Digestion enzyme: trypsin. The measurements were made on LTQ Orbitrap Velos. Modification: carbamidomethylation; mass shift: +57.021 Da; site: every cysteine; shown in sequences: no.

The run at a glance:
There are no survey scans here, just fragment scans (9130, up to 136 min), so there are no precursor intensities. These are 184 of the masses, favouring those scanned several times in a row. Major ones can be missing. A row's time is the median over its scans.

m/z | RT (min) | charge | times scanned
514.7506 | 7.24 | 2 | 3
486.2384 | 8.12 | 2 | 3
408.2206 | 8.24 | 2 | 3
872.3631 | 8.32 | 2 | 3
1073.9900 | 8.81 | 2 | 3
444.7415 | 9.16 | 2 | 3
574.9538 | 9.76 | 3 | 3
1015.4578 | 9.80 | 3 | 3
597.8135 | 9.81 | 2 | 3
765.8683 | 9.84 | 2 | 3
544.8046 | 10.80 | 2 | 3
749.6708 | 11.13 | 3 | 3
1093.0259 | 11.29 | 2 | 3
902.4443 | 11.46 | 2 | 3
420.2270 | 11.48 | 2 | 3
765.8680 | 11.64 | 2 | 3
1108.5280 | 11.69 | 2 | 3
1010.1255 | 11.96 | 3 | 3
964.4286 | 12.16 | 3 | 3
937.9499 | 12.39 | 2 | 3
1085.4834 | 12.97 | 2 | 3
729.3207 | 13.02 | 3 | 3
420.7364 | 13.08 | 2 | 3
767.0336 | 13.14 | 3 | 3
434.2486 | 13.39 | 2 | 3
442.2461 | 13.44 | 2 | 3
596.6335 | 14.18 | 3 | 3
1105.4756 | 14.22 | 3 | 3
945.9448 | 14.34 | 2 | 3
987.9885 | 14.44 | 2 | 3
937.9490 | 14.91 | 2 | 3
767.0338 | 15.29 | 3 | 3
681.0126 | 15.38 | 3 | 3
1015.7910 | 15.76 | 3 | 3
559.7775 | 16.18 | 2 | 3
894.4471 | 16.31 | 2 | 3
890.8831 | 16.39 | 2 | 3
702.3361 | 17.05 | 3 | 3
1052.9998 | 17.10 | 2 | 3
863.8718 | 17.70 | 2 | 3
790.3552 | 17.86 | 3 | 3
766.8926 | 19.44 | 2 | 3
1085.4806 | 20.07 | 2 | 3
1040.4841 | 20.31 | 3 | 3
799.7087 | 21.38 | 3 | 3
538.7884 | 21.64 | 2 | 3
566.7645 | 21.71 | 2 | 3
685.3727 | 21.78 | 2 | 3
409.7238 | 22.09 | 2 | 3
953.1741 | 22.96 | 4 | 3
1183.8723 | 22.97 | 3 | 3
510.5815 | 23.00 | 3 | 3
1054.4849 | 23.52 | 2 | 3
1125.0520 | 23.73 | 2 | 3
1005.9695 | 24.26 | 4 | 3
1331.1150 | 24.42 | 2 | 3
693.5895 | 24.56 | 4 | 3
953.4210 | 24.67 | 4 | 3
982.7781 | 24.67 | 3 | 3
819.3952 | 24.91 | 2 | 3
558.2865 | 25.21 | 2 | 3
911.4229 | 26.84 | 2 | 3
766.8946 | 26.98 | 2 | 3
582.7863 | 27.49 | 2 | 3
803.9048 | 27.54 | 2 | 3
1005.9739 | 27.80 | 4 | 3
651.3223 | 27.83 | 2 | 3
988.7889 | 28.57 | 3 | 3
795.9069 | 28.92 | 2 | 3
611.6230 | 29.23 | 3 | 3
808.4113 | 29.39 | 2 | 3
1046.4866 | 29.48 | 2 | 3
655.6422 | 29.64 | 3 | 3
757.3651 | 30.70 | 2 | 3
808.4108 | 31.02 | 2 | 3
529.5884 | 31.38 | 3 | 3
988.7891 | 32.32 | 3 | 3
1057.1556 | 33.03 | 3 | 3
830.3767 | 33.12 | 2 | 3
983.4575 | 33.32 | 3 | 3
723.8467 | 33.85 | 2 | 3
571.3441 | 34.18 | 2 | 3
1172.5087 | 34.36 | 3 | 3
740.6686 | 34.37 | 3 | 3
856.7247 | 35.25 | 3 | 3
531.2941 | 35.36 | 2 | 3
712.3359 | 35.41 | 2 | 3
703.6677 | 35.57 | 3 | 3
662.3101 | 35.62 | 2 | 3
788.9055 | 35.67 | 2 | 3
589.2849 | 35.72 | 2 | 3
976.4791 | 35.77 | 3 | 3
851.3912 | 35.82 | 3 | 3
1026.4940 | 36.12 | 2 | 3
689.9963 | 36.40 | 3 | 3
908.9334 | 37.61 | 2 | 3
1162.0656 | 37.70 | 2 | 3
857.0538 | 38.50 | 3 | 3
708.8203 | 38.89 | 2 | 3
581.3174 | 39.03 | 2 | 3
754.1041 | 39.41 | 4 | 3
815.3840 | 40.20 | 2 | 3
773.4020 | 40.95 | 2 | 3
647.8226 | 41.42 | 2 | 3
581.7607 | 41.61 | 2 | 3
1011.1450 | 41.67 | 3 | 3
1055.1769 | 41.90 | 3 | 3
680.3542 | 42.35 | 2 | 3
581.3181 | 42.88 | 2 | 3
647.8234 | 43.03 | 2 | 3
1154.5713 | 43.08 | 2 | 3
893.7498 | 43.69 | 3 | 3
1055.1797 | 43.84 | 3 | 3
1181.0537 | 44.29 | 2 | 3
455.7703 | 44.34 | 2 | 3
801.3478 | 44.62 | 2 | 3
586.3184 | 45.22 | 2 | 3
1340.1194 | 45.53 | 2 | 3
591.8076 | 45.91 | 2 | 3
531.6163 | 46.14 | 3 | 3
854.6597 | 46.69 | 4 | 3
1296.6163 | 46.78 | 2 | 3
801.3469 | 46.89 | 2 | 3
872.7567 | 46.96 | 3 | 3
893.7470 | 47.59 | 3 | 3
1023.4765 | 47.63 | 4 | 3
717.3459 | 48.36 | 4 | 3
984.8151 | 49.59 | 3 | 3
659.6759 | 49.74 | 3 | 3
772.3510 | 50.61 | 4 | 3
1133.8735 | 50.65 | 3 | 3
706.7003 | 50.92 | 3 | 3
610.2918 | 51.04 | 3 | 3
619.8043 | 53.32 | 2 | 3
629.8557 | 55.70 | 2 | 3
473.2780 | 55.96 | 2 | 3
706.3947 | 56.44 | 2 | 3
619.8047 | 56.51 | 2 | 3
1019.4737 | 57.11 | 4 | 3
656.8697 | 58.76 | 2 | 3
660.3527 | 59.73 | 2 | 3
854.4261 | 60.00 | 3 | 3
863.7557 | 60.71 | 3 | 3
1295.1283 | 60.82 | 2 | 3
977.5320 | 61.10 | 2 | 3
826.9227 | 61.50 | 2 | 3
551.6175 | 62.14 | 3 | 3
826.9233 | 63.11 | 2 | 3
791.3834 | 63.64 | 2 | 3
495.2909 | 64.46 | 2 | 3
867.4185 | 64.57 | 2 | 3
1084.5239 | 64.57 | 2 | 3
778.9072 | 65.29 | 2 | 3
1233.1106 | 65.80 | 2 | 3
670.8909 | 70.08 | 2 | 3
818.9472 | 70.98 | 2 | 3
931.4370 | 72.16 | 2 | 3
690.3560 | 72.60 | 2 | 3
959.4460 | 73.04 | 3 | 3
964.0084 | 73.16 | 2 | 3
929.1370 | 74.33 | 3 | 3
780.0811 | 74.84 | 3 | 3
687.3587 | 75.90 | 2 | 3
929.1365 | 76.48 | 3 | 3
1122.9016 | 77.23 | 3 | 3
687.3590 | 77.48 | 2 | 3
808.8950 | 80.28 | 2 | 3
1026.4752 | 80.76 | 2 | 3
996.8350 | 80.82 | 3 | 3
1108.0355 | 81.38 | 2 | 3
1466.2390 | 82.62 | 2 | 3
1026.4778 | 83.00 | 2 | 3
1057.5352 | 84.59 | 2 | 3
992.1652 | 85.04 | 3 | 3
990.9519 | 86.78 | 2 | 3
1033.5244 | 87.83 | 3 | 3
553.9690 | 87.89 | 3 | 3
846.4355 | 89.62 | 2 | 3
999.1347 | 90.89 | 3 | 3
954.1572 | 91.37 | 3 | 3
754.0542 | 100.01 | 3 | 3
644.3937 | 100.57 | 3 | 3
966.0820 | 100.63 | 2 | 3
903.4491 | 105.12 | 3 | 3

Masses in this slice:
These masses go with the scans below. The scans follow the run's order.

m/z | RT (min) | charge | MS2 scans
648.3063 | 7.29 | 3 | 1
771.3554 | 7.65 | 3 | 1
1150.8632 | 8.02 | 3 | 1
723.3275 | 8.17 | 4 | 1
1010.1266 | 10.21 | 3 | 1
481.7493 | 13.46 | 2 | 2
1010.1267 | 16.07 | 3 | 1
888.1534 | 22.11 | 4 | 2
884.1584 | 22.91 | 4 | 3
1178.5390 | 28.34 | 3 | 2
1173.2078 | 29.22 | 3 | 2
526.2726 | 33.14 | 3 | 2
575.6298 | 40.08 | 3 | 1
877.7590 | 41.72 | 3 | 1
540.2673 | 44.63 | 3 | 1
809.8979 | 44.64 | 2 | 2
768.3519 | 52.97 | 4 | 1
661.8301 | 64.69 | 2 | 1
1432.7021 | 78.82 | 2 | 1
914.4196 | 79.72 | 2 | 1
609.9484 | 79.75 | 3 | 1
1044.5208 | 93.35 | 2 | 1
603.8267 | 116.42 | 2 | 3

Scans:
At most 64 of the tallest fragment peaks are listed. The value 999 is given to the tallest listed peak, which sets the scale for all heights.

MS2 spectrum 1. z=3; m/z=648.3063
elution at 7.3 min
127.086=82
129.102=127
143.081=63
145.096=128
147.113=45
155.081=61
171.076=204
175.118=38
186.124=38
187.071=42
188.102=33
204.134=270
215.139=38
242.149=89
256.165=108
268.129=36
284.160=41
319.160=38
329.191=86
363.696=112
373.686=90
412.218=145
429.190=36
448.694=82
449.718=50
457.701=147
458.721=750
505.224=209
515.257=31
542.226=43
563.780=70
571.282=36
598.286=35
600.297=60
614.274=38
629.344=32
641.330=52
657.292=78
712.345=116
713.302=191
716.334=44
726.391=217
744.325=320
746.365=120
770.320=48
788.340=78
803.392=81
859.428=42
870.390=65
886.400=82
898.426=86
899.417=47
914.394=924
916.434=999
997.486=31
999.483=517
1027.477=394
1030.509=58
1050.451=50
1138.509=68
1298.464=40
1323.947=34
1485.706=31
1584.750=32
Top hit: GERGEAGSP(ox)GIP(ox)GP(ox)KGEDGK
P(correct): 0.75
Assigned peaks:
- 147.113: y1 +K
- 204.134: y2 +G
- 319.160: y3 +D
- 505.224: y5 +GE
- 746.365: y7 +P(ox)K
- 373.686: y7²⁺
- 803.392: y8 +G
- 916.434: y9 +P(ox)
- 458.721: y9²⁺
- 600.297: y12²⁺ +P(ox)GI
- 187.071: b2 +GE
- 657.292: b7
- 744.325: b8 +S
- 429.190: b9²⁺ +P(ox)
- 914.394: b10 +G
- 457.701: b10²⁺
- 1027.477: b11 +I
- 870.390: b18²⁺
- 129.102: y1-H2O
- 186.124: y2-H2O
- 898.426: y9-H2O
- 449.718: y9-H2O²⁺
- 448.694: b10-H2O²⁺
- 716.334: a8
- 886.400: a10
- 999.483: a11
- 143.081: internal P(ox)G-CO
- 171.076: internal P(ox)G
- 242.149: internal P(ox)K
- 284.160: internal P(ox)GI
- 412.218: internal P(ox)GP(ox)K

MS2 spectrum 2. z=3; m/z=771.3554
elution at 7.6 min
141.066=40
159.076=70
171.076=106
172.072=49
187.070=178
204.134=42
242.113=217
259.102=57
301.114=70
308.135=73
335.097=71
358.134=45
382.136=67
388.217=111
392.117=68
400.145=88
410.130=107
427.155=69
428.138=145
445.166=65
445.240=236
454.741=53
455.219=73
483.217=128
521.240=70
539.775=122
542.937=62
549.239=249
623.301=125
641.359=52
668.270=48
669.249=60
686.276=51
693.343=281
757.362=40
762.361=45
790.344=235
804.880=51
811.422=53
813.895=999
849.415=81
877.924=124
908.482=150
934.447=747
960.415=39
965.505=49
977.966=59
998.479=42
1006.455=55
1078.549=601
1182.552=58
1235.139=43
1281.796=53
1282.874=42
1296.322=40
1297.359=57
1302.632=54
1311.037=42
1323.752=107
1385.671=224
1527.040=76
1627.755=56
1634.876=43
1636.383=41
Top hit: GENGSP(ox)GAP(ox)GAP(ox)GHP(ox)GPP(ox)GPVGP(ox)AGK
P(correct): 0.75
Assigned peaks:
- 204.134: y2 +GK
- 388.217: y4 +P(ox)A
- 445.240: y5 +G
- 641.359: y7 +PV
- 811.422: y9 +P(ox)G
- 908.482: y10 +P
- 454.741: y10²⁺
- 965.505: y11 +G
- 1078.549: y12 +P(ox)
- 539.775: y12²⁺
- 1385.671: y15 +P(ox)GH
- 693.343: y15²⁺
- 757.362: y17²⁺ +GA
- 813.895: y18²⁺ +P(ox)
- 849.415: y19²⁺ +A
- 877.924: y20²⁺ +G
- 934.447: y21²⁺ +P(ox)
- 977.966: y22²⁺ +S
- 187.070: b2 +GE
- 301.114: b3 +N
- 358.134: b4 +G
- 445.166: b5 +S
- 686.276: b8 +P(ox)GA
- 427.155: b5-H2O
- 428.138: b5-NH3
- 668.270: b8-H2O
- 669.249: b8-NH3
- 159.076: a2
- 171.076: internal P(ox)G
- 172.072: internal NG
- 242.113: internal P(ox)GA
- 259.102: internal NGS
- 308.135: internal P(ox)GH
- 483.217: internal P(ox)GAP(ox)GA
- 549.239: internal P(ox)GAP(ox)GH

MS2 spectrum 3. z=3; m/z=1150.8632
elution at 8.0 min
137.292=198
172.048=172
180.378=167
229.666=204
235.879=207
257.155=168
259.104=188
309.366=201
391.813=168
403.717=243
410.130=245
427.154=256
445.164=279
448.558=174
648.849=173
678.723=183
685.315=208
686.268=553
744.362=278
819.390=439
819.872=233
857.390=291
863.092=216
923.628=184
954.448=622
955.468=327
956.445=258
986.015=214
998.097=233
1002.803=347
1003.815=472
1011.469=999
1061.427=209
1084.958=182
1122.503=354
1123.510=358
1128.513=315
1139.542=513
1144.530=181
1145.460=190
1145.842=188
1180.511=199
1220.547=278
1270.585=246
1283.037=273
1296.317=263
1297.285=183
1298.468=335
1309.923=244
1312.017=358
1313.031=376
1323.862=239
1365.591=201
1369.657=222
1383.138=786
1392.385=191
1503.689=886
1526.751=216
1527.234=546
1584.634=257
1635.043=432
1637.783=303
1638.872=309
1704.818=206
Top hit: GNSGEP(ox)GAP(ox)GNKGDTGAKGEP(ox)GATGVQGPP(ox)GPAGEEGK
P(correct): 0.35
Assigned peaks:
- 744.362: y8
- 857.390: y9 +P(ox)
- 954.448: y10 +P
- 1011.469: y11 +G
- 1139.542: y12 +Q
- 1637.783: y18
- 819.390: y18²⁺
- 1383.138: y30²⁺
- 1503.689: y33²⁺ +P(ox)GA
- 259.104: b3 +GNS
- 445.164: b5 +GE
- 686.268: b8 +P(ox)GA
- 1220.547: b27²⁺
- 1122.503: y12-NH3
- 427.154: b5-H2O
- 1123.510: y12-NH3 M+1

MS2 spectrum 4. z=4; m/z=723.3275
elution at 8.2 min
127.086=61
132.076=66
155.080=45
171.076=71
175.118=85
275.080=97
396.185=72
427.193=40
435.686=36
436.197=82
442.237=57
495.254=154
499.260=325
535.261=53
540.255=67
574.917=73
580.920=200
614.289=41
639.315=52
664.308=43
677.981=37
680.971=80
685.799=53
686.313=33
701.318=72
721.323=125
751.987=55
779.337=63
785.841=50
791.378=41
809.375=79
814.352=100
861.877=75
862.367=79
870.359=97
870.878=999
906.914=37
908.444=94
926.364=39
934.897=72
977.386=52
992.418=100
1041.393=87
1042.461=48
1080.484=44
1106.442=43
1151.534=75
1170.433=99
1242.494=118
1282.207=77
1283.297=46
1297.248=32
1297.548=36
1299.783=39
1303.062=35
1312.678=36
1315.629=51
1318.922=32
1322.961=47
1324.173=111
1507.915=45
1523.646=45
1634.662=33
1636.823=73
Top hit: GPP(ox)GAVGSP(ox)GVNGAP(ox)GEAGRDGNP(ox)GSDGPP(ox)GR
P(correct): 0.65
Alternatives: GP(ox)PGAVGSP(ox)GVNGAP(ox)GEAGRDGNP(ox)GSDGPP(ox)GR (prob. 0.05)
The fragments leave the site open.
Assigned peaks (best match):
- 175.118: y1 +R
- 442.237: y4 +PP(ox)G
- 499.260: y5 +G
- 614.289: y6 +D
- 701.318: y7 +S
- 436.197: y9²⁺ +P(ox)G
- 1042.461: y11 +GN
- 685.799: y14²⁺ +GRD
- 721.323: y15²⁺ +A
- 785.841: y16²⁺ +E
- 814.352: y17²⁺ +G
- 870.878: y18²⁺ +P(ox)
- 580.920: y18³⁺
- 934.897: y20²⁺ +GA
- 155.080: b2 +GP
- 396.185: b5 +P(ox)GA
- 495.254: b6 +V
- 809.375: b10
- 908.444: b11 +V
- 427.193: y9-H2O²⁺
- 861.877: y18-H2O²⁺
- 862.367: y18-NH3²⁺
- 127.086: a2
- 171.076: internal P(ox)G

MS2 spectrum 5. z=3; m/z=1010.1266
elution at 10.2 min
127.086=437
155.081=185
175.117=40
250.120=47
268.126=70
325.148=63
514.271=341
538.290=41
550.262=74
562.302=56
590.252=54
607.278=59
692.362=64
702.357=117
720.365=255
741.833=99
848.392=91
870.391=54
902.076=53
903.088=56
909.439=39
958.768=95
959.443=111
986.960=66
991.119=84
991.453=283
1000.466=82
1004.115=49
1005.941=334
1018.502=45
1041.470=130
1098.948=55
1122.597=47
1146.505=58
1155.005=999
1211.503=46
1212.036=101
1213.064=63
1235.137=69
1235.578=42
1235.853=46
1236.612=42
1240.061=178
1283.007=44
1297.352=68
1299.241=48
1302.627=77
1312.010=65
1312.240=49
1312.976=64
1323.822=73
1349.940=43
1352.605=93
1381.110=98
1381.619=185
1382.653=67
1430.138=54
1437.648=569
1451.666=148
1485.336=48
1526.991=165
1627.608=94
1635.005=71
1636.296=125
Top hit: GPP(ox)GPQGLP(ox)GQP(ox)GTAGEP(ox)GRDGNPGSDGQPGR
P(correct): 0.40
Assigned peaks:
- 175.117: y1 +R
- 514.271: y5
- 870.391: y9
- 1041.470: y11 +GN
- 741.833: y15²⁺
- 1005.941: y21²⁺
- 1155.005: y24²⁺ +P(ox)GQ
- 1240.061: y26²⁺ +GL
- 1352.605: y28²⁺ +PQ
- 1381.110: y29²⁺ +G
- 1437.648: y30²⁺ +P(ox)
- 958.768: y30³⁺
- 991.119: y31³⁺ +P
- 155.081: b2 +GP
- 268.126: b3 +P(ox)
- 325.148: b4 +G
- 550.262: b6 +PQ
- 607.278: b7 +G
- 720.365: b8 +L
- 1018.502: b11 +P(ox)GQ
- 1146.505: y24-NH3²⁺
- 250.120: b3-H2O
- 590.252: b7-NH3
- 702.357: b8-H2O
- 1000.466: b11-H2O
- 127.086: a2
- 1004.115: prec-H2O³⁺
- 991.453: y31³⁺ M+1
- 1381.619: y29²⁺ M+1

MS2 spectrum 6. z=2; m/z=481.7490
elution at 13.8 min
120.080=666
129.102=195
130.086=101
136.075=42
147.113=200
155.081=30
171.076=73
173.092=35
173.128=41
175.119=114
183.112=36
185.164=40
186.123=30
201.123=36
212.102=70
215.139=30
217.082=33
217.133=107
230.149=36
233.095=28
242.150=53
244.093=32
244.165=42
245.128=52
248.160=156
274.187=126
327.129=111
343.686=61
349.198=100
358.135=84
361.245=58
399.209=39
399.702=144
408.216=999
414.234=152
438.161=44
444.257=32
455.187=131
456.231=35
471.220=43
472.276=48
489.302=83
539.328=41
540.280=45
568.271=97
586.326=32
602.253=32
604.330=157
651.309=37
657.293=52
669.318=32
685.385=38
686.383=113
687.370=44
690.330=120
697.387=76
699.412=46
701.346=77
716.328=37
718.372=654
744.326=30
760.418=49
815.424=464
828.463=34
Top hit: FPNDQLTK
P(correct): 0.99
Assigned peaks:
- 147.113: y1 +K
- 248.160: y2 +T
- 361.245: y3 +L
- 489.302: y4 +Q
- 604.330: y5 +D
- 718.372: y6 +N
- 815.424: y7 +P
- 408.216: y7²⁺
- 245.128: b2 +FP
- 602.253: b5 +NDQ
- 129.102: y1-H2O
- 130.086: y1-NH3
- 230.149: y2-H2O
- 472.276: y4-NH3
- 701.346: y6-NH3
- 399.209: y7-H2O²⁺
- 399.702: y7-NH3²⁺
- 217.133: a2
- 212.102: internal PN
- 215.139: internal LT
- 242.150: internal QL
- 244.093: internal DQ
- 327.129: internal PND
- 358.135: internal NDQ
- 455.187: internal PNDQ
- 471.220: internal NDQL
- 568.271: internal PNDQL
- 669.318: internal PNDQLT
- 120.080: imm F

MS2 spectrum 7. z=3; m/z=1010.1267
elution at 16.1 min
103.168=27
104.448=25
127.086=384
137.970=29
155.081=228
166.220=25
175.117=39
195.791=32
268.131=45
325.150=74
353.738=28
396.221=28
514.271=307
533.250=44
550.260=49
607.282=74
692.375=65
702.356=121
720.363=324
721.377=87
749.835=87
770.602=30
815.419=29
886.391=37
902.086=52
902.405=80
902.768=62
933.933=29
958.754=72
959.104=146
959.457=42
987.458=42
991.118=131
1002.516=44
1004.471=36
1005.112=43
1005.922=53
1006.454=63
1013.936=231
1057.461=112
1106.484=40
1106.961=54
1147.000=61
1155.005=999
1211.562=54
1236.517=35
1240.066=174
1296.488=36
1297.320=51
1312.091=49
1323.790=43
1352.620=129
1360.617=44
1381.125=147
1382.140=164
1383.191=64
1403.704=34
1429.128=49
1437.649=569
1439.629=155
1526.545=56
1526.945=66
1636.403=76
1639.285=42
Top hit: GPP(ox)GPQGLPGQP(ox)GTAGEP(ox)GRDGNP(ox)GSDGQPGR
P(correct): 0.40
Assigned peaks:
- 175.117: y1 +R
- 514.271: y5
- 886.391: y9
- 1057.461: y11 +GN
- 749.835: y15²⁺
- 1013.936: y21²⁺
- 1106.484: y23²⁺ +GQ
- 1155.005: y24²⁺ +P
- 1211.562: y25²⁺ +L
- 1240.066: y26²⁺ +G
- 1352.620: y28²⁺ +PQ
- 1381.125: y29²⁺ +G
- 1437.649: y30²⁺ +P(ox)
- 991.118: y31³⁺ +P
- 155.081: b2 +GP
- 268.131: b3 +P(ox)
- 325.150: b4 +G
- 550.260: b6 +PQ
- 607.282: b7 +G
- 720.363: b8 +L
- 1002.516: b11 +PGQ
- 1429.128: y30-NH3²⁺
- 702.356: b8-H2O
- 1006.454: b22-NH3²⁺
- 127.086: a2
- 692.375: a8
- 1004.471: prec-NH3³⁺
- 396.221: internal PQGL

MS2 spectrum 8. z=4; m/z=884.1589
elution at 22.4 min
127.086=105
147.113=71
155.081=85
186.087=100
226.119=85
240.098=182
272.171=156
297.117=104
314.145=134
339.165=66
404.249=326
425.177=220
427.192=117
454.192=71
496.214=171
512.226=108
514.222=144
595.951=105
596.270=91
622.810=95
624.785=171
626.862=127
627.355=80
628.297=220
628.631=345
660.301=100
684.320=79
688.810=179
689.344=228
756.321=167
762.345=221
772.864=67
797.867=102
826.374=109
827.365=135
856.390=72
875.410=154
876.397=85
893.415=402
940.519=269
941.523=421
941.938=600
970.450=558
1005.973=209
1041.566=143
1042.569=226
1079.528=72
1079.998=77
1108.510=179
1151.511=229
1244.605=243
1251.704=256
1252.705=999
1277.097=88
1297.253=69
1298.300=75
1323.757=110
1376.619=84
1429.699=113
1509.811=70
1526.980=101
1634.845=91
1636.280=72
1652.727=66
Top hit: GAP(ox)GDRGEAGPP(ox)GPAGFAGPP(ox)GADGQP(ox)GAKGEP(ox)GDTGVK
P(correct): 0.55
Assigned peaks:
- 147.113: y1 +K
- 404.249: y4 +TGV
- 689.344: y7 +P(ox)GD
- 875.410: y9 +GE
- 1244.605: y13
- 622.810: y13²⁺
- 1429.699: y15 +GQ
- 772.864: y16²⁺ +D
- 893.415: y19²⁺ +P(ox)GA
- 595.951: y19³⁺
- 941.938: y20²⁺ +P
- 628.297: y20³⁺
- 970.450: y21²⁺ +G
- 1005.973: y22²⁺ +A
- 1277.097: y28²⁺
- 314.145: b7²⁺
- 756.321: b8 +E
- 827.365: b9 +A
- 1151.511: b13
- 624.785: b14²⁺ +P
- 660.301: b15²⁺ +A
- 1376.619: b16 +G
- 688.810: b16²⁺
- 762.345: b17²⁺ +F
- 797.867: b18²⁺ +A
- 826.374: b19²⁺ +G
- 127.086: internal GP-CO
- 155.081: internal GP
- 186.087: internal GQ
- 226.119: internal AGP
- 339.165: internal AGPP(ox)
- 454.192: internal PP(ox)GAD
- 628.631: y20³⁺ M+1

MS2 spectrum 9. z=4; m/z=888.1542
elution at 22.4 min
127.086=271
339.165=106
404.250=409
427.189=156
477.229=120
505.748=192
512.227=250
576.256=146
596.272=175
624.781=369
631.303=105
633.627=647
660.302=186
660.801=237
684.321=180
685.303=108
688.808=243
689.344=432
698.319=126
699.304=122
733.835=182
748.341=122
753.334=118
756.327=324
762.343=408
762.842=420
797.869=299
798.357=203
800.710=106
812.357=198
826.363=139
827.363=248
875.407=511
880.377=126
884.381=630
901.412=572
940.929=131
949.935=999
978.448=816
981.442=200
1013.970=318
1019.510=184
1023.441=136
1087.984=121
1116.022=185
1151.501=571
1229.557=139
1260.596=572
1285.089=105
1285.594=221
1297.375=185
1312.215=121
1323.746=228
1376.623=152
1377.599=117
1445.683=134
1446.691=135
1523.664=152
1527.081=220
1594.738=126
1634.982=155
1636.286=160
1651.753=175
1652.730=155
Top hit: GAP(ox)GDRGEAGPP(ox)GPAGFAGP(ox)P(ox)GADGQP(ox)GAKGEP(ox)GDTGVK
P(correct): 0.35
Assigned peaks:
- 404.250: y4
- 689.344: y7 +P(ox)GD
- 875.407: y9 +GE
- 477.229: y15³⁺
- 949.935: y20²⁺
- 633.627: y20³⁺
- 978.448: y21²⁺ +G
- 1013.970: y22²⁺ +A
- 1116.022: y24²⁺ +GF
- 1285.089: y28²⁺
- 756.327: b8
- 827.363: b9 +A
- 884.381: b10 +G
- 981.442: b11 +P
- 1151.501: b13 +P(ox)G
- 576.256: b13²⁺
- 624.781: b14²⁺ +P
- 660.302: b15²⁺ +A
- 1376.623: b16 +G
- 688.808: b16²⁺
- 1523.664: b17 +F
- 762.343: b17²⁺
- 1594.738: b18 +A
- 797.869: b18²⁺
- 1651.753: b19 +G
- 826.363: b19²⁺
- 1652.730: b37²⁺
- 940.929: y20-H2O²⁺
- 753.334: b17-H2O²⁺
- 339.165: internal AGPP(ox)
- 660.801: b15²⁺ M+1
- 762.842: b17²⁺ M+1
- 1285.594: y28²⁺ M+1

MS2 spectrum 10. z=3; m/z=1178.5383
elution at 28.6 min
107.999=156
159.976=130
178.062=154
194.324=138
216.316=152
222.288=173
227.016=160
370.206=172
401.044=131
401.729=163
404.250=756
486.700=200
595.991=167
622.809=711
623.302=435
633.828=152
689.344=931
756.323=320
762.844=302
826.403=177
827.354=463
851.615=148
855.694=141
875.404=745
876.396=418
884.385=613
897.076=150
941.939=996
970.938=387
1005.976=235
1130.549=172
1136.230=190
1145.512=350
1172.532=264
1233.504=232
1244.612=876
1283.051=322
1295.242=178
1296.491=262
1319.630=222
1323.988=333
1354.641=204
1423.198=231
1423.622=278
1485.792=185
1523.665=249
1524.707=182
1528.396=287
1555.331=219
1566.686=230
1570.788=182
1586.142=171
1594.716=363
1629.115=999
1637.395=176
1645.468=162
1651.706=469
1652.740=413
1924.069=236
Top hit: GAP(ox)GDRGEAGPP(ox)GPAGFAGPP(ox)GADGQP(ox)GAKGEP(ox)GDTGVK
P(correct): 0.35
Assigned peaks:
- 404.250: y4
- 689.344: y7 +P(ox)GD
- 875.404: y9 +GE
- 1244.612: y13
- 622.809: y13²⁺
- 941.939: y20²⁺
- 1005.976: y22²⁺ +AG
- 756.323: b8
- 827.354: b9 +A
- 884.385: b10 +G
- 1523.665: b17
- 1594.716: b18 +A
- 1145.512: b26²⁺
- 1354.641: y14-H2O
- 1172.532: prec-H2O³⁺
- 370.206: internal P(ox)GAK

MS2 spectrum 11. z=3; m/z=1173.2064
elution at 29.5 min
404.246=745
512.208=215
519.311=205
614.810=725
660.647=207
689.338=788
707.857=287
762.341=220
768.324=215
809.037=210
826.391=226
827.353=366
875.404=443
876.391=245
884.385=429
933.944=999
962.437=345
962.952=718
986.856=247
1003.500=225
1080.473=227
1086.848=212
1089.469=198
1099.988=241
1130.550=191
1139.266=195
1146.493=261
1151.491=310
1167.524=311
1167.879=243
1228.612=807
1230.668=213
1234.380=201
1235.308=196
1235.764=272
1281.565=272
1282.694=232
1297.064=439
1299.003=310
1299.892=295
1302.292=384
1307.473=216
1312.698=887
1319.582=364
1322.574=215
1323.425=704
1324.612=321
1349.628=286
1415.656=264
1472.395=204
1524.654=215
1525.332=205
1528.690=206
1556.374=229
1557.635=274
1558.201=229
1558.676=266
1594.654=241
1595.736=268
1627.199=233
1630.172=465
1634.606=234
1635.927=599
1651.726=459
Top hit: GAP(ox)GDRGEAGPP(ox)GPAGFAGPP(ox)GADGQPGAKGEP(ox)GDTGVK
P(correct): 0.35
Assigned peaks:
- 404.246: y4
- 689.338: y7 +P(ox)GD
- 875.404: y9 +GE
- 1003.500: y10 +K
- 1228.612: y13 +PGA
- 614.810: y13²⁺
- 1528.690: y16 +DGQ
- 933.944: y20²⁺
- 962.437: y21²⁺ +G
- 1099.988: y24²⁺ +GFA
- 827.353: b9
- 884.385: b10 +G
- 1151.491: b13 +PP(ox)G
- 1319.582: b15 +PA
- 762.341: b17²⁺ +GF
- 1651.726: b19 +AG
- 826.391: b19²⁺
- 876.391: y19-H2O²⁺
- 1167.524: prec-NH3³⁺

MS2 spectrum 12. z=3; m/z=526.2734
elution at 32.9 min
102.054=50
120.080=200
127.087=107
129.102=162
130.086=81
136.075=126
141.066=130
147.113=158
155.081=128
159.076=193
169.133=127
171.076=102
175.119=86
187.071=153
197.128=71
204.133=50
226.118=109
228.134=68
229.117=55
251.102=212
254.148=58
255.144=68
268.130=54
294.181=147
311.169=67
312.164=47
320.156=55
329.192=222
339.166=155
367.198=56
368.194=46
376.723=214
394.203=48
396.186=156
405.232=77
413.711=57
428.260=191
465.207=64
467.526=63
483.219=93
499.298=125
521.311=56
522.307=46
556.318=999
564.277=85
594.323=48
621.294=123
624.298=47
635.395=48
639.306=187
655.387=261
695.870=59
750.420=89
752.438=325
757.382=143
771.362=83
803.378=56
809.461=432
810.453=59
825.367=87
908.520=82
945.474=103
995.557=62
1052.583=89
Top hit: GEP(ox)GPAGSVGPVGAVGPR
P(correct): 0.65
Alternatives: GEPGP(ox)AGSVGPVGAVGPR (prob. 0.05)
The fragments leave the site open.
Assigned peaks (best match):
- 175.119: y1 +R
- 329.192: y3 +GP
- 428.260: y4 +V
- 499.298: y5 +A
- 556.318: y6 +G
- 655.387: y7 +V
- 752.438: y8 +P
- 376.723: y8²⁺
- 809.461: y9 +G
- 405.232: y9²⁺
- 908.520: y10 +V
- 995.557: y11 +S
- 1052.583: y12 +G
- 695.870: y16²⁺
- 187.071: b2 +GE
- 825.367: b10
- 255.144: y2-NH3
- 312.164: y3-NH3
- 159.076: a2
- 127.087: internal GP-CO
- 155.081: internal GP
- 169.133: internal PV-CO
- 171.076: internal P(ox)G
- 197.128: internal PV
- 226.118: internal GPA
- 228.134: internal VGA
- 254.148: internal VGP
- 268.130: internal P(ox)GP
- 311.169: internal GPVG
- 339.166: internal P(ox)GPA
- 396.186: internal P(ox)GPAG
- 483.219: internal P(ox)GPAGS
- 102.054: imm E

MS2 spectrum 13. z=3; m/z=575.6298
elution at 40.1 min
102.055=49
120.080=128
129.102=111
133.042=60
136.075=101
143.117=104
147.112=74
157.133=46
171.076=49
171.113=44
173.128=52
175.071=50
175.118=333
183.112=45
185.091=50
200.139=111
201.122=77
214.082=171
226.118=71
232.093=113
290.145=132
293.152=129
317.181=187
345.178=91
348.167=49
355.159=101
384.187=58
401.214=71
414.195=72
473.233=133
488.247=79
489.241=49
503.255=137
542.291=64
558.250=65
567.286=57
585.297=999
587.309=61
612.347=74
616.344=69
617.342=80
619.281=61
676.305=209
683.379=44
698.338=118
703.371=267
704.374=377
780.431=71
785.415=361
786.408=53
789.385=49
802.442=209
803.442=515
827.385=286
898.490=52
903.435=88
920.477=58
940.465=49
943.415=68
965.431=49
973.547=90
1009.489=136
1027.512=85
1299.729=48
Top hit: KQSEPQEISLPSPER
P(correct): 0.99
Assigned peaks:
- 175.118: y1 +R
- 401.214: y3 +PE
- 488.247: y4 +S
- 585.297: y5 +P
- 293.152: y5²⁺
- 785.415: y7 +SL
- 898.490: y8 +I
- 473.233: b4
- 698.338: b6 +PQ
- 827.385: b7 +E
- 414.195: b7²⁺
- 940.465: b8 +I
- 1027.512: b9 +S
- 384.187: y3-NH3
- 567.286: y5-H2O
- 120.080: b2-H2O²⁺
- 1009.489: b9-H2O
- 355.159: internal EPQ
- 102.055: imm E

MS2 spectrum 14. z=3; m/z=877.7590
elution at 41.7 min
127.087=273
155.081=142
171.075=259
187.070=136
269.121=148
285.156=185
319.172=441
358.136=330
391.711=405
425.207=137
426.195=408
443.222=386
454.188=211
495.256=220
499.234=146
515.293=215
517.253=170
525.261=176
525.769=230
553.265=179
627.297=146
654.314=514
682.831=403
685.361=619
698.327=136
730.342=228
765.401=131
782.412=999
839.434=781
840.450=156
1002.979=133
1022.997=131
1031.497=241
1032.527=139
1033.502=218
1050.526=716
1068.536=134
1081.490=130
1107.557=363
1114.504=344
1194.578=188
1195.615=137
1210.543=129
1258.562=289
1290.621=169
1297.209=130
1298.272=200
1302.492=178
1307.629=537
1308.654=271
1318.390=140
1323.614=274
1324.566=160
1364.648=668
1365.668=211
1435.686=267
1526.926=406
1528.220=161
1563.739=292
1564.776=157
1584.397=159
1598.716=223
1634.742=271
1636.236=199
Top hit: GENGIVGPTGSVGAAGP(ox)SGPNGPP(ox)GPVGSR
P(correct): 0.75
Assigned peaks:
- 319.172: y3 +GSR
- 515.293: y5 +PV
- 685.361: y7 +P(ox)G
- 782.412: y8 +P
- 391.711: y8²⁺
- 839.434: y9 +G
- 1050.526: y11 +PN
- 525.769: y11²⁺
- 1107.557: y12 +G
- 1194.578: y13 +S
- 1307.629: y14 +P(ox)
- 654.314: y14²⁺
- 1364.648: y15 +G
- 682.831: y15²⁺
- 1435.686: y16 +A
- 1563.739: y18 +GA
- 1002.979: y23²⁺
- 1031.497: y24²⁺ +G
- 187.070: b2 +GE
- 358.136: b4 +NG
- 1068.536: b12
- 1032.527: y11-H2O
- 1033.502: y11-NH3
- 517.253: y11-NH3²⁺
- 1290.621: y14-NH3
- 1022.997: y24-NH3²⁺
- 454.188: b5-NH3
- 553.265: b6-NH3
- 127.087: internal GP-CO
- 155.081: internal GP
- 171.075: internal GP(ox)
- 269.121: internal GPN
- 285.156: internal NGI

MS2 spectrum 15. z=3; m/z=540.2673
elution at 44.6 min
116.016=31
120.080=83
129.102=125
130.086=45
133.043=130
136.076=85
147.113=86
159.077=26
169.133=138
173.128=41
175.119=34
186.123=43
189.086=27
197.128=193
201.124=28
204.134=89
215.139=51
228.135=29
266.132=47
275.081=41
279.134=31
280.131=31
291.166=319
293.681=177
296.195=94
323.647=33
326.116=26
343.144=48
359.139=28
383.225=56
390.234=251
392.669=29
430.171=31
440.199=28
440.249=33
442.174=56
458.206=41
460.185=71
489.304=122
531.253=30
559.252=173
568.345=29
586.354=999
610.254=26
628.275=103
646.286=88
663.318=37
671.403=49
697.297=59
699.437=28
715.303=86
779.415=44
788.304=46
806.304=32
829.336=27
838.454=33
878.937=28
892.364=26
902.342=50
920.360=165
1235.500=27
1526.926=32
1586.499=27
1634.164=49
Top hit: TPCTVSCNIPVVSGK
P(correct): 0.98
Assigned peaks:
- 147.113: y1 +K
- 204.134: y2 +G
- 291.166: y3 +S
- 390.234: y4 +V
- 489.304: y5 +V
- 586.354: y6 +P
- 293.681: y6²⁺
- 699.437: y7 +I
- 359.139: b3 +TPC
- 460.185: b4 +T
- 559.252: b5 +V
- 646.286: b6 +S
- 920.360: b8 +CN
- 129.102: y1-H2O
- 130.086: y1-NH3
- 186.123: y2-H2O
- 568.345: y6-H2O
- 442.174: b4-H2O
- 628.275: b6-H2O
- 788.304: b7-H2O
- 902.342: b8-H2O
- 892.364: a8
- 169.133: internal PV-CO
- 173.128: internal TV-CO
- 197.128: internal PV
- 201.124: internal TV
- 228.135: internal NI
- 275.081: internal CN
- 296.195: internal PVV
- 383.225: internal PVVS
- 440.249: internal PVVSG
- 458.206: internal PCTV
- 133.043: imm C(cam)

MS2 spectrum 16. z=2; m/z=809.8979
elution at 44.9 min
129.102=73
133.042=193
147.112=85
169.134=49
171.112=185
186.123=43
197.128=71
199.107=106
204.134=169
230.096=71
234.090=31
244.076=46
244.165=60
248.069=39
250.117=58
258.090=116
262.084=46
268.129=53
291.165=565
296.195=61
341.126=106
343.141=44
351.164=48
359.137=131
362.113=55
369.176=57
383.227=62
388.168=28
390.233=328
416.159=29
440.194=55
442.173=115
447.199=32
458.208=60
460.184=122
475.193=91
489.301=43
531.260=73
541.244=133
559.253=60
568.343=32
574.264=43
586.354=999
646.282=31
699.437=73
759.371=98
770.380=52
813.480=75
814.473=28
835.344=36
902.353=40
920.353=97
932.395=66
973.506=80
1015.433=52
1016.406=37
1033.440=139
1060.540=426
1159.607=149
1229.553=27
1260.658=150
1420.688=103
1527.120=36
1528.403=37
Same neutral mass as scan 15, in a different charge state and at about the same time. Shared peaks include that scan's b8, y1, y2, y3, y4, y5, y6 and y7.
Top hit: TPCTVSCNIPVVSGK
P(correct): 0.99
Assigned peaks:
- 147.112: y1 +K
- 204.134: y2 +G
- 291.165: y3 +S
- 390.233: y4 +V
- 489.301: y5 +V
- 586.354: y6 +P
- 699.437: y7 +I
- 813.480: y8 +N
- 973.506: y9 +C
- 1060.540: y10 +S
- 1159.607: y11 +V
- 1260.658: y12 +T
- 1420.688: y13 +C
- 759.371: y14²⁺ +P
- 199.107: b2 +TP
- 359.137: b3 +C
- 460.184: b4 +T
- 559.253: b5 +V
- 646.282: b6 +S
- 920.353: b8 +CN
- 1033.440: b9 +I
- 1229.553: b11 +PV
- 129.102: y1-H2O
- 186.123: y2-H2O
- 568.343: y6-H2O
- 341.126: b3-H2O
- 442.173: b4-H2O
- 541.244: b5-H2O
- 902.353: b8-H2O
- 1015.433: b9-H2O
- 1016.406: b9-NH3
- 171.112: a2
- 531.260: a5
- 169.134: internal PV-CO
- 197.128: internal PV
- 230.096: internal PC-CO
- 234.090: internal CT-CO
- 244.076: internal CT-H2O
- 248.069: internal SC
- 258.090: internal PC
- 262.084: internal CT
- 296.195: internal PVV
- 362.113: internal SCN
- 383.227: internal PVVS
- 458.208: internal PCTV
- 475.193: internal SCNI
- 133.042: imm C(cam)

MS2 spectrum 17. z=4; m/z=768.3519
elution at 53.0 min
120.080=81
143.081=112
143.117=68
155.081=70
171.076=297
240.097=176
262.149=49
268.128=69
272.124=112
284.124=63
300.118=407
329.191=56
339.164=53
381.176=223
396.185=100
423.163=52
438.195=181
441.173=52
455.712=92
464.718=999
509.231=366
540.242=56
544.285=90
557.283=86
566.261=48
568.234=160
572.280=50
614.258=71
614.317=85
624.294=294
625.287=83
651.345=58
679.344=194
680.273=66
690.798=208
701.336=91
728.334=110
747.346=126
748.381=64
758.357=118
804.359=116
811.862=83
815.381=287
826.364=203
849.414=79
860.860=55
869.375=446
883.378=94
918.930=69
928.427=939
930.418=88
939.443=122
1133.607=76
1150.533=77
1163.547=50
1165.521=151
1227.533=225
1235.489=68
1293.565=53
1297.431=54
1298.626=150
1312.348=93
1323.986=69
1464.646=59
Top hit: GLP(ox)GPP(ox)GAP(ox)GPQGFQGPPGEP(ox)GEP(ox)GGSGPMGPR
P(correct): 0.30
Assigned peaks:
- 329.191: y3 +GPR
- 557.283: y5 +PM
- 614.317: y6 +G
- 701.336: y7 +S
- 758.357: y8 +G
- 815.381: y9 +G
- 928.427: y10 +P(ox)
- 464.718: y10²⁺
- 1227.533: y13 +P(ox)GE
- 804.359: y17²⁺
- 679.344: b8
- 849.414: b10 +P(ox)G
- 455.712: y10-H2O²⁺
- 143.117: a2
- 651.345: a8
- 268.128: internal P(ox)GP
- 284.124: internal PGE
- 300.118: internal GEP(ox)
- 339.164: internal PP(ox)GA
- 381.176: internal P(ox)GPP(ox)
- 396.185: internal P(ox)GPQ
- 438.195: internal P(ox)GPP(ox)G
- 509.231: internal P(ox)GPP(ox)GA
- 120.080: imm F

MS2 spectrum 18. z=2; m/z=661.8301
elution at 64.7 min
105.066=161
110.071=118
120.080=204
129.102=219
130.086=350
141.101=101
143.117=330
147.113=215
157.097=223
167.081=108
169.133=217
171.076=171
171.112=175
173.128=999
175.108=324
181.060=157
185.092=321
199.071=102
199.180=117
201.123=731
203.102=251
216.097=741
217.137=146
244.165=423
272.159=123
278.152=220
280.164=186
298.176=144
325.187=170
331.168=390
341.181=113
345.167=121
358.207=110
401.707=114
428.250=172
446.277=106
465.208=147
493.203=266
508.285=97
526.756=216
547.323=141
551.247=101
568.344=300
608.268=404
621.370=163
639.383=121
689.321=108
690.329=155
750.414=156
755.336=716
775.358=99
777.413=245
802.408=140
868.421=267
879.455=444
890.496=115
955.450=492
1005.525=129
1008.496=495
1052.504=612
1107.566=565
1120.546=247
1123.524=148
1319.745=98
Top hit: TTDDLTETWLK
P(correct): 0.90
Assigned peaks:
- 147.113: y1 +K
- 446.277: y3 +WL
- 547.323: y4 +T
- 777.413: y6 +TE
- 890.496: y7 +L
- 1005.525: y8 +D
- 1120.546: y9 +D
- 203.102: b2 +TT
- 129.102: y1-H2O
- 130.086: y1-NH3
- 185.092: b2-H2O
- 175.108: a2
Likely co-fragmented peptide: SQVEEELFSVR (2+, m/z 661.83): b2 216.097, y4 508.285, y5 621.370, y6 750.414, y7 879.455, y8 1008.496, y9 1107.566

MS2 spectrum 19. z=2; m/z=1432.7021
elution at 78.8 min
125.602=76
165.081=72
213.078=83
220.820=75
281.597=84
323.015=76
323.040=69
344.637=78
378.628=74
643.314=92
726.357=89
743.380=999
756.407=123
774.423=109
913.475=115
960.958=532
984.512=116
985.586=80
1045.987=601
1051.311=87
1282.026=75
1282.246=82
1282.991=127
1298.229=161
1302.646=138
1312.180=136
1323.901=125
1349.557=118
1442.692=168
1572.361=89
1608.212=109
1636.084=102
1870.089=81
Top hit: GFTGLQGLP(ox)GPP(ox)GPNGEQGSAGIP(ox)GPFGPR
P(correct): 0.30
Assigned peaks:
- 743.380: y7
- 913.475: y9 +GI
- 984.512: y10 +A
- 1442.692: y15
- 960.958: y20²⁺
- 1045.987: y22²⁺ +P(ox)G
- 774.423: b8
- 726.357: y7-NH3
- 643.314: b7-H2O
- 756.407: b8-H2O

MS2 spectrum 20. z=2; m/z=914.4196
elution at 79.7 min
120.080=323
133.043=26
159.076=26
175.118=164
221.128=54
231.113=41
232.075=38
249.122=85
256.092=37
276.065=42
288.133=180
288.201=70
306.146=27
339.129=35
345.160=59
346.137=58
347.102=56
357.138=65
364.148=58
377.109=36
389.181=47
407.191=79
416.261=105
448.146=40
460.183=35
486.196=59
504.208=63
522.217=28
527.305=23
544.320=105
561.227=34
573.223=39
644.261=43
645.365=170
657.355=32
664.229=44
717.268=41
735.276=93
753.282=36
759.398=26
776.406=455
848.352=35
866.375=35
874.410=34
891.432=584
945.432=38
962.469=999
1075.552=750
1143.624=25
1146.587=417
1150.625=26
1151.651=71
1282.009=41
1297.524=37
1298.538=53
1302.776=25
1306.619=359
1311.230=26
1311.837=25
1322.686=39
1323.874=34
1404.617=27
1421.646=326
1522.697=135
Top hit: GTFTDCALANMTEQIR
P(correct): 0.99
Assigned peaks:
- 175.118: y1 +R
- 288.201: y2 +I
- 416.261: y3 +Q
- 891.432: y7
- 962.469: y8 +A
- 1075.552: y9 +L
- 1146.587: y10 +A
- 1306.619: y11 +C
- 1421.646: y12 +D
- 1522.697: y13 +T
- 159.076: b2 +GT
- 306.146: b3 +F
- 407.191: b4 +T
- 522.217: b5 +D
- 753.282: b7 +CA
- 866.375: b8 +L
- 874.410: y7-NH3
- 945.432: y8-NH3
- 1404.617: y12-NH3
- 288.133: b3-H2O
- 389.181: b4-H2O
- 504.208: b5-H2O
- 735.276: b7-H2O
- 848.352: b8-H2O
- 221.128: internal TF-CO
- 231.113: internal TF-H2O
- 232.075: internal CA
- 249.122: internal TF
- 276.065: internal DC
- 345.160: internal CAL
- 346.137: internal FTD-H2O
- 347.102: internal DCA
- 364.148: internal FTD
- 377.109: internal TDC
- 448.146: internal TDCA
- 460.183: internal DCAL
- 120.080: imm F
- 133.043: imm C(cam)

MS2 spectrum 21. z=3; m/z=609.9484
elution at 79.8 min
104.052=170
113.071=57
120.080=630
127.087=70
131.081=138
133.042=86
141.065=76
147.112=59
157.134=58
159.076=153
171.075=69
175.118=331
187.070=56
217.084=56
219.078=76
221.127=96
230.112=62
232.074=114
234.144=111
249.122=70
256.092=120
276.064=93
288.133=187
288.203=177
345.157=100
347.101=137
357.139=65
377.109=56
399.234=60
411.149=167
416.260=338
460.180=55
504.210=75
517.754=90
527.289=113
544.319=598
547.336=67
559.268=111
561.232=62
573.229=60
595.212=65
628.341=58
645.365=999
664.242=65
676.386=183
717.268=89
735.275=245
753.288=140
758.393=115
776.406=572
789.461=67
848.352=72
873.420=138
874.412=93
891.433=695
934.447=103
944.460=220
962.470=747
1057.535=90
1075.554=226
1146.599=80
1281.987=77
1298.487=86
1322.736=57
Same neutral mass as scan 20, in a different charge state and at about the same time. Recurring here: scan 20's b7, y1, y2, y3, y7, y8, y9 and y10.
Top hit: GTFTDCALANMTEQIR
P(correct): 0.99
Assigned peaks:
- 175.118: y1 +R
- 288.203: y2 +I
- 416.260: y3 +Q
- 891.433: y7
- 962.470: y8 +A
- 1075.554: y9 +L
- 1146.599: y10 +A
- 159.076: b2 +GT
- 753.288: b7
- 399.234: y3-NH3
- 527.289: y4-H2O
- 628.341: y5-H2O
- 873.420: y7-H2O
- 874.412: y7-NH3
- 944.460: y8-H2O
- 1057.535: y9-H2O
- 141.065: b2-H2O
- 288.133: b3-H2O
- 504.210: b5-H2O
- 664.242: b6-H2O
- 735.275: b7-H2O
- 848.352: b8-H2O
- 131.081: a2
- 221.127: internal TF-CO
- 232.074: internal CA
- 249.122: internal TF
- 276.064: internal DC
- 345.157: internal CAL
- 347.101: internal DCA
- 377.109: internal TDC
- 104.052: imm M
- 120.080: imm F
- 133.042: imm C(cam)

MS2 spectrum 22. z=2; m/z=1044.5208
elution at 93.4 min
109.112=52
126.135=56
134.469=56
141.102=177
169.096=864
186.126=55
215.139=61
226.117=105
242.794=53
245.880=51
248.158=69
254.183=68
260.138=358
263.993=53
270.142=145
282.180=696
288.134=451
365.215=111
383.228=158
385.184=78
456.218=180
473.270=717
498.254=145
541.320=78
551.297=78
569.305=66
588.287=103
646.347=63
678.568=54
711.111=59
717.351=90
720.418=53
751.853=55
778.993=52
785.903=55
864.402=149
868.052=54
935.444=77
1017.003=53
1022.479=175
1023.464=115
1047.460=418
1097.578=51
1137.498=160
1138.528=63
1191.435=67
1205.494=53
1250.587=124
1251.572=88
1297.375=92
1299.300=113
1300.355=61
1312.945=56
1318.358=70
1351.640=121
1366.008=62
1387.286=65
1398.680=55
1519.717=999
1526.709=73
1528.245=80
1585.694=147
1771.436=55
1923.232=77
Top hit: TWPALPATLDSAFEDPQTK
P(correct): 0.99
Assigned peaks:
- 248.158: y2 +TK
- 473.270: y4 +PQ
- 588.287: y5 +D
- 717.351: y6 +E
- 864.402: y7 +F
- 935.444: y8 +A
- 1022.479: y9 +S
- 1137.498: y10 +D
- 1250.587: y11 +L
- 1351.640: y12 +T
- 1519.717: y14 +PA
- 288.134: b2 +TW
- 385.184: b3 +P
- 456.218: b4 +A
- 569.305: b5 +L
- 751.853: y14-NH3²⁺
- 551.297: b5-H2O
- 260.138: a2
- 141.102: internal PA-CO
- 169.096: internal PA
- 215.139: internal TL
- 226.117: internal PQ
- 270.142: internal PAT
- 282.180: internal PAL
- 383.228: internal LPAT
- 498.254: internal PATLD

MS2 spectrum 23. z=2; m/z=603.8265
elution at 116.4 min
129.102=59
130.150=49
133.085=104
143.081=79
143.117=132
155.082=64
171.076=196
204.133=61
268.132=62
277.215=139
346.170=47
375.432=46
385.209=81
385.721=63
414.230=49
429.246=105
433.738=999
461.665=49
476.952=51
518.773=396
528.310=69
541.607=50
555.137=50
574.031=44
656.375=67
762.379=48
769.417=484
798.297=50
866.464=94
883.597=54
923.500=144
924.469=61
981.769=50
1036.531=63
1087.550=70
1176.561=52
Top hit: GLP(ox)GPP(ox)GAVGPAGK
P(correct): 0.90
Assigned peaks:
- 204.133: y2 +GK
- 429.246: y5 +GPA
- 528.310: y6 +V
- 656.375: y8 +GA
- 769.417: y9 +P(ox)
- 385.209: y9²⁺
- 866.464: y10 +P
- 433.738: y10²⁺
- 923.500: y11 +G
- 1036.531: y12 +P(ox)
- 518.773: y12²⁺
- 129.102: y1-H2O
- 143.117: a2
- 143.081: internal P(ox)G-CO
- 155.082: internal GP
- 171.076: internal P(ox)G

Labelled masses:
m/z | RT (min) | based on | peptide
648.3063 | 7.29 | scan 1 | GERGEAGSP(ox)GIP(ox)GP(ox)KGEDGK (uncertain)
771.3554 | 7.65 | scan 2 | GENGSP(ox)GAP(ox)GAP(ox)GHP(ox)GPP(ox)GPVGP(ox)AGK (uncertain)
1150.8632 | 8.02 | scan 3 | GNSGEP(ox)GAP(ox)GNKGDTGAKGEP(ox)GATGVQGPP(ox)GPAGEEGK (only a guess)
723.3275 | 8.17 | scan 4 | GPP(ox)GAVGSP(ox)GVNGAP(ox)GEAGRDGNP(ox)GSDGPP(ox)GR (uncertain)
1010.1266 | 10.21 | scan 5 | GPP(ox)GPQGLP(ox)GQP(ox)GTAGEP(ox)GRDGNPGSDGQPGR (only a guess)
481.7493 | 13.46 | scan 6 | FPNDQLTK
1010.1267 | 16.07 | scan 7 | GPP(ox)GPQGLPGQP(ox)GTAGEP(ox)GRDGNP(ox)GSDGQPGR (only a guess)
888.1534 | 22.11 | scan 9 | GAP(ox)GDRGEAGPP(ox)GPAGFAGP(ox)P(ox)GADGQP(ox)GAKGEP(ox)GDTGVK (only a guess)
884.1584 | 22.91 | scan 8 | GAP(ox)GDRGEAGPP(ox)GPAGFAGPP(ox)GADGQP(ox)GAKGEP(ox)GDTGVK (uncertain)
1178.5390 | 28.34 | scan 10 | GAP(ox)GDRGEAGPP(ox)GPAGFAGPP(ox)GADGQP(ox)GAKGEP(ox)GDTGVK (only a guess)
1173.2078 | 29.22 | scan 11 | GAP(ox)GDRGEAGPP(ox)GPAGFAGPP(ox)GADGQPGAKGEP(ox)GDTGVK (only a guess)
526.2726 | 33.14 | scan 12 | GEP(ox)GPAGSVGPVGAVGPR (uncertain)
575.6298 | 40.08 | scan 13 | KQSEPQEISLPSPER
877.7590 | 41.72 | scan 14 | GENGIVGPTGSVGAAGP(ox)SGPNGPP(ox)GPVGSR (uncertain)
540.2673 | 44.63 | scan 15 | TPCTVSCNIPVVSGK
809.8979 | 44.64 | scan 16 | TPCTVSCNIPVVSGK
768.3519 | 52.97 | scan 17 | GLP(ox)GPP(ox)GAP(ox)GPQGFQGPPGEP(ox)GEP(ox)GGSGPMGPR (only a guess)
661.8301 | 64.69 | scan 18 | TTDDLTETWLK
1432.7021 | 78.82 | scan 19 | GFTGLQGLP(ox)GPP(ox)GPNGEQGSAGIP(ox)GPFGPR (only a guess)
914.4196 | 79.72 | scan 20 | GTFTDCALANMTEQIR
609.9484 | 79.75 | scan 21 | GTFTDCALANMTEQIR
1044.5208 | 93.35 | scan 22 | TWPALPATLDSAFEDPQTK
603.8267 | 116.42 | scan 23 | GLP(ox)GPP(ox)GAVGPAGK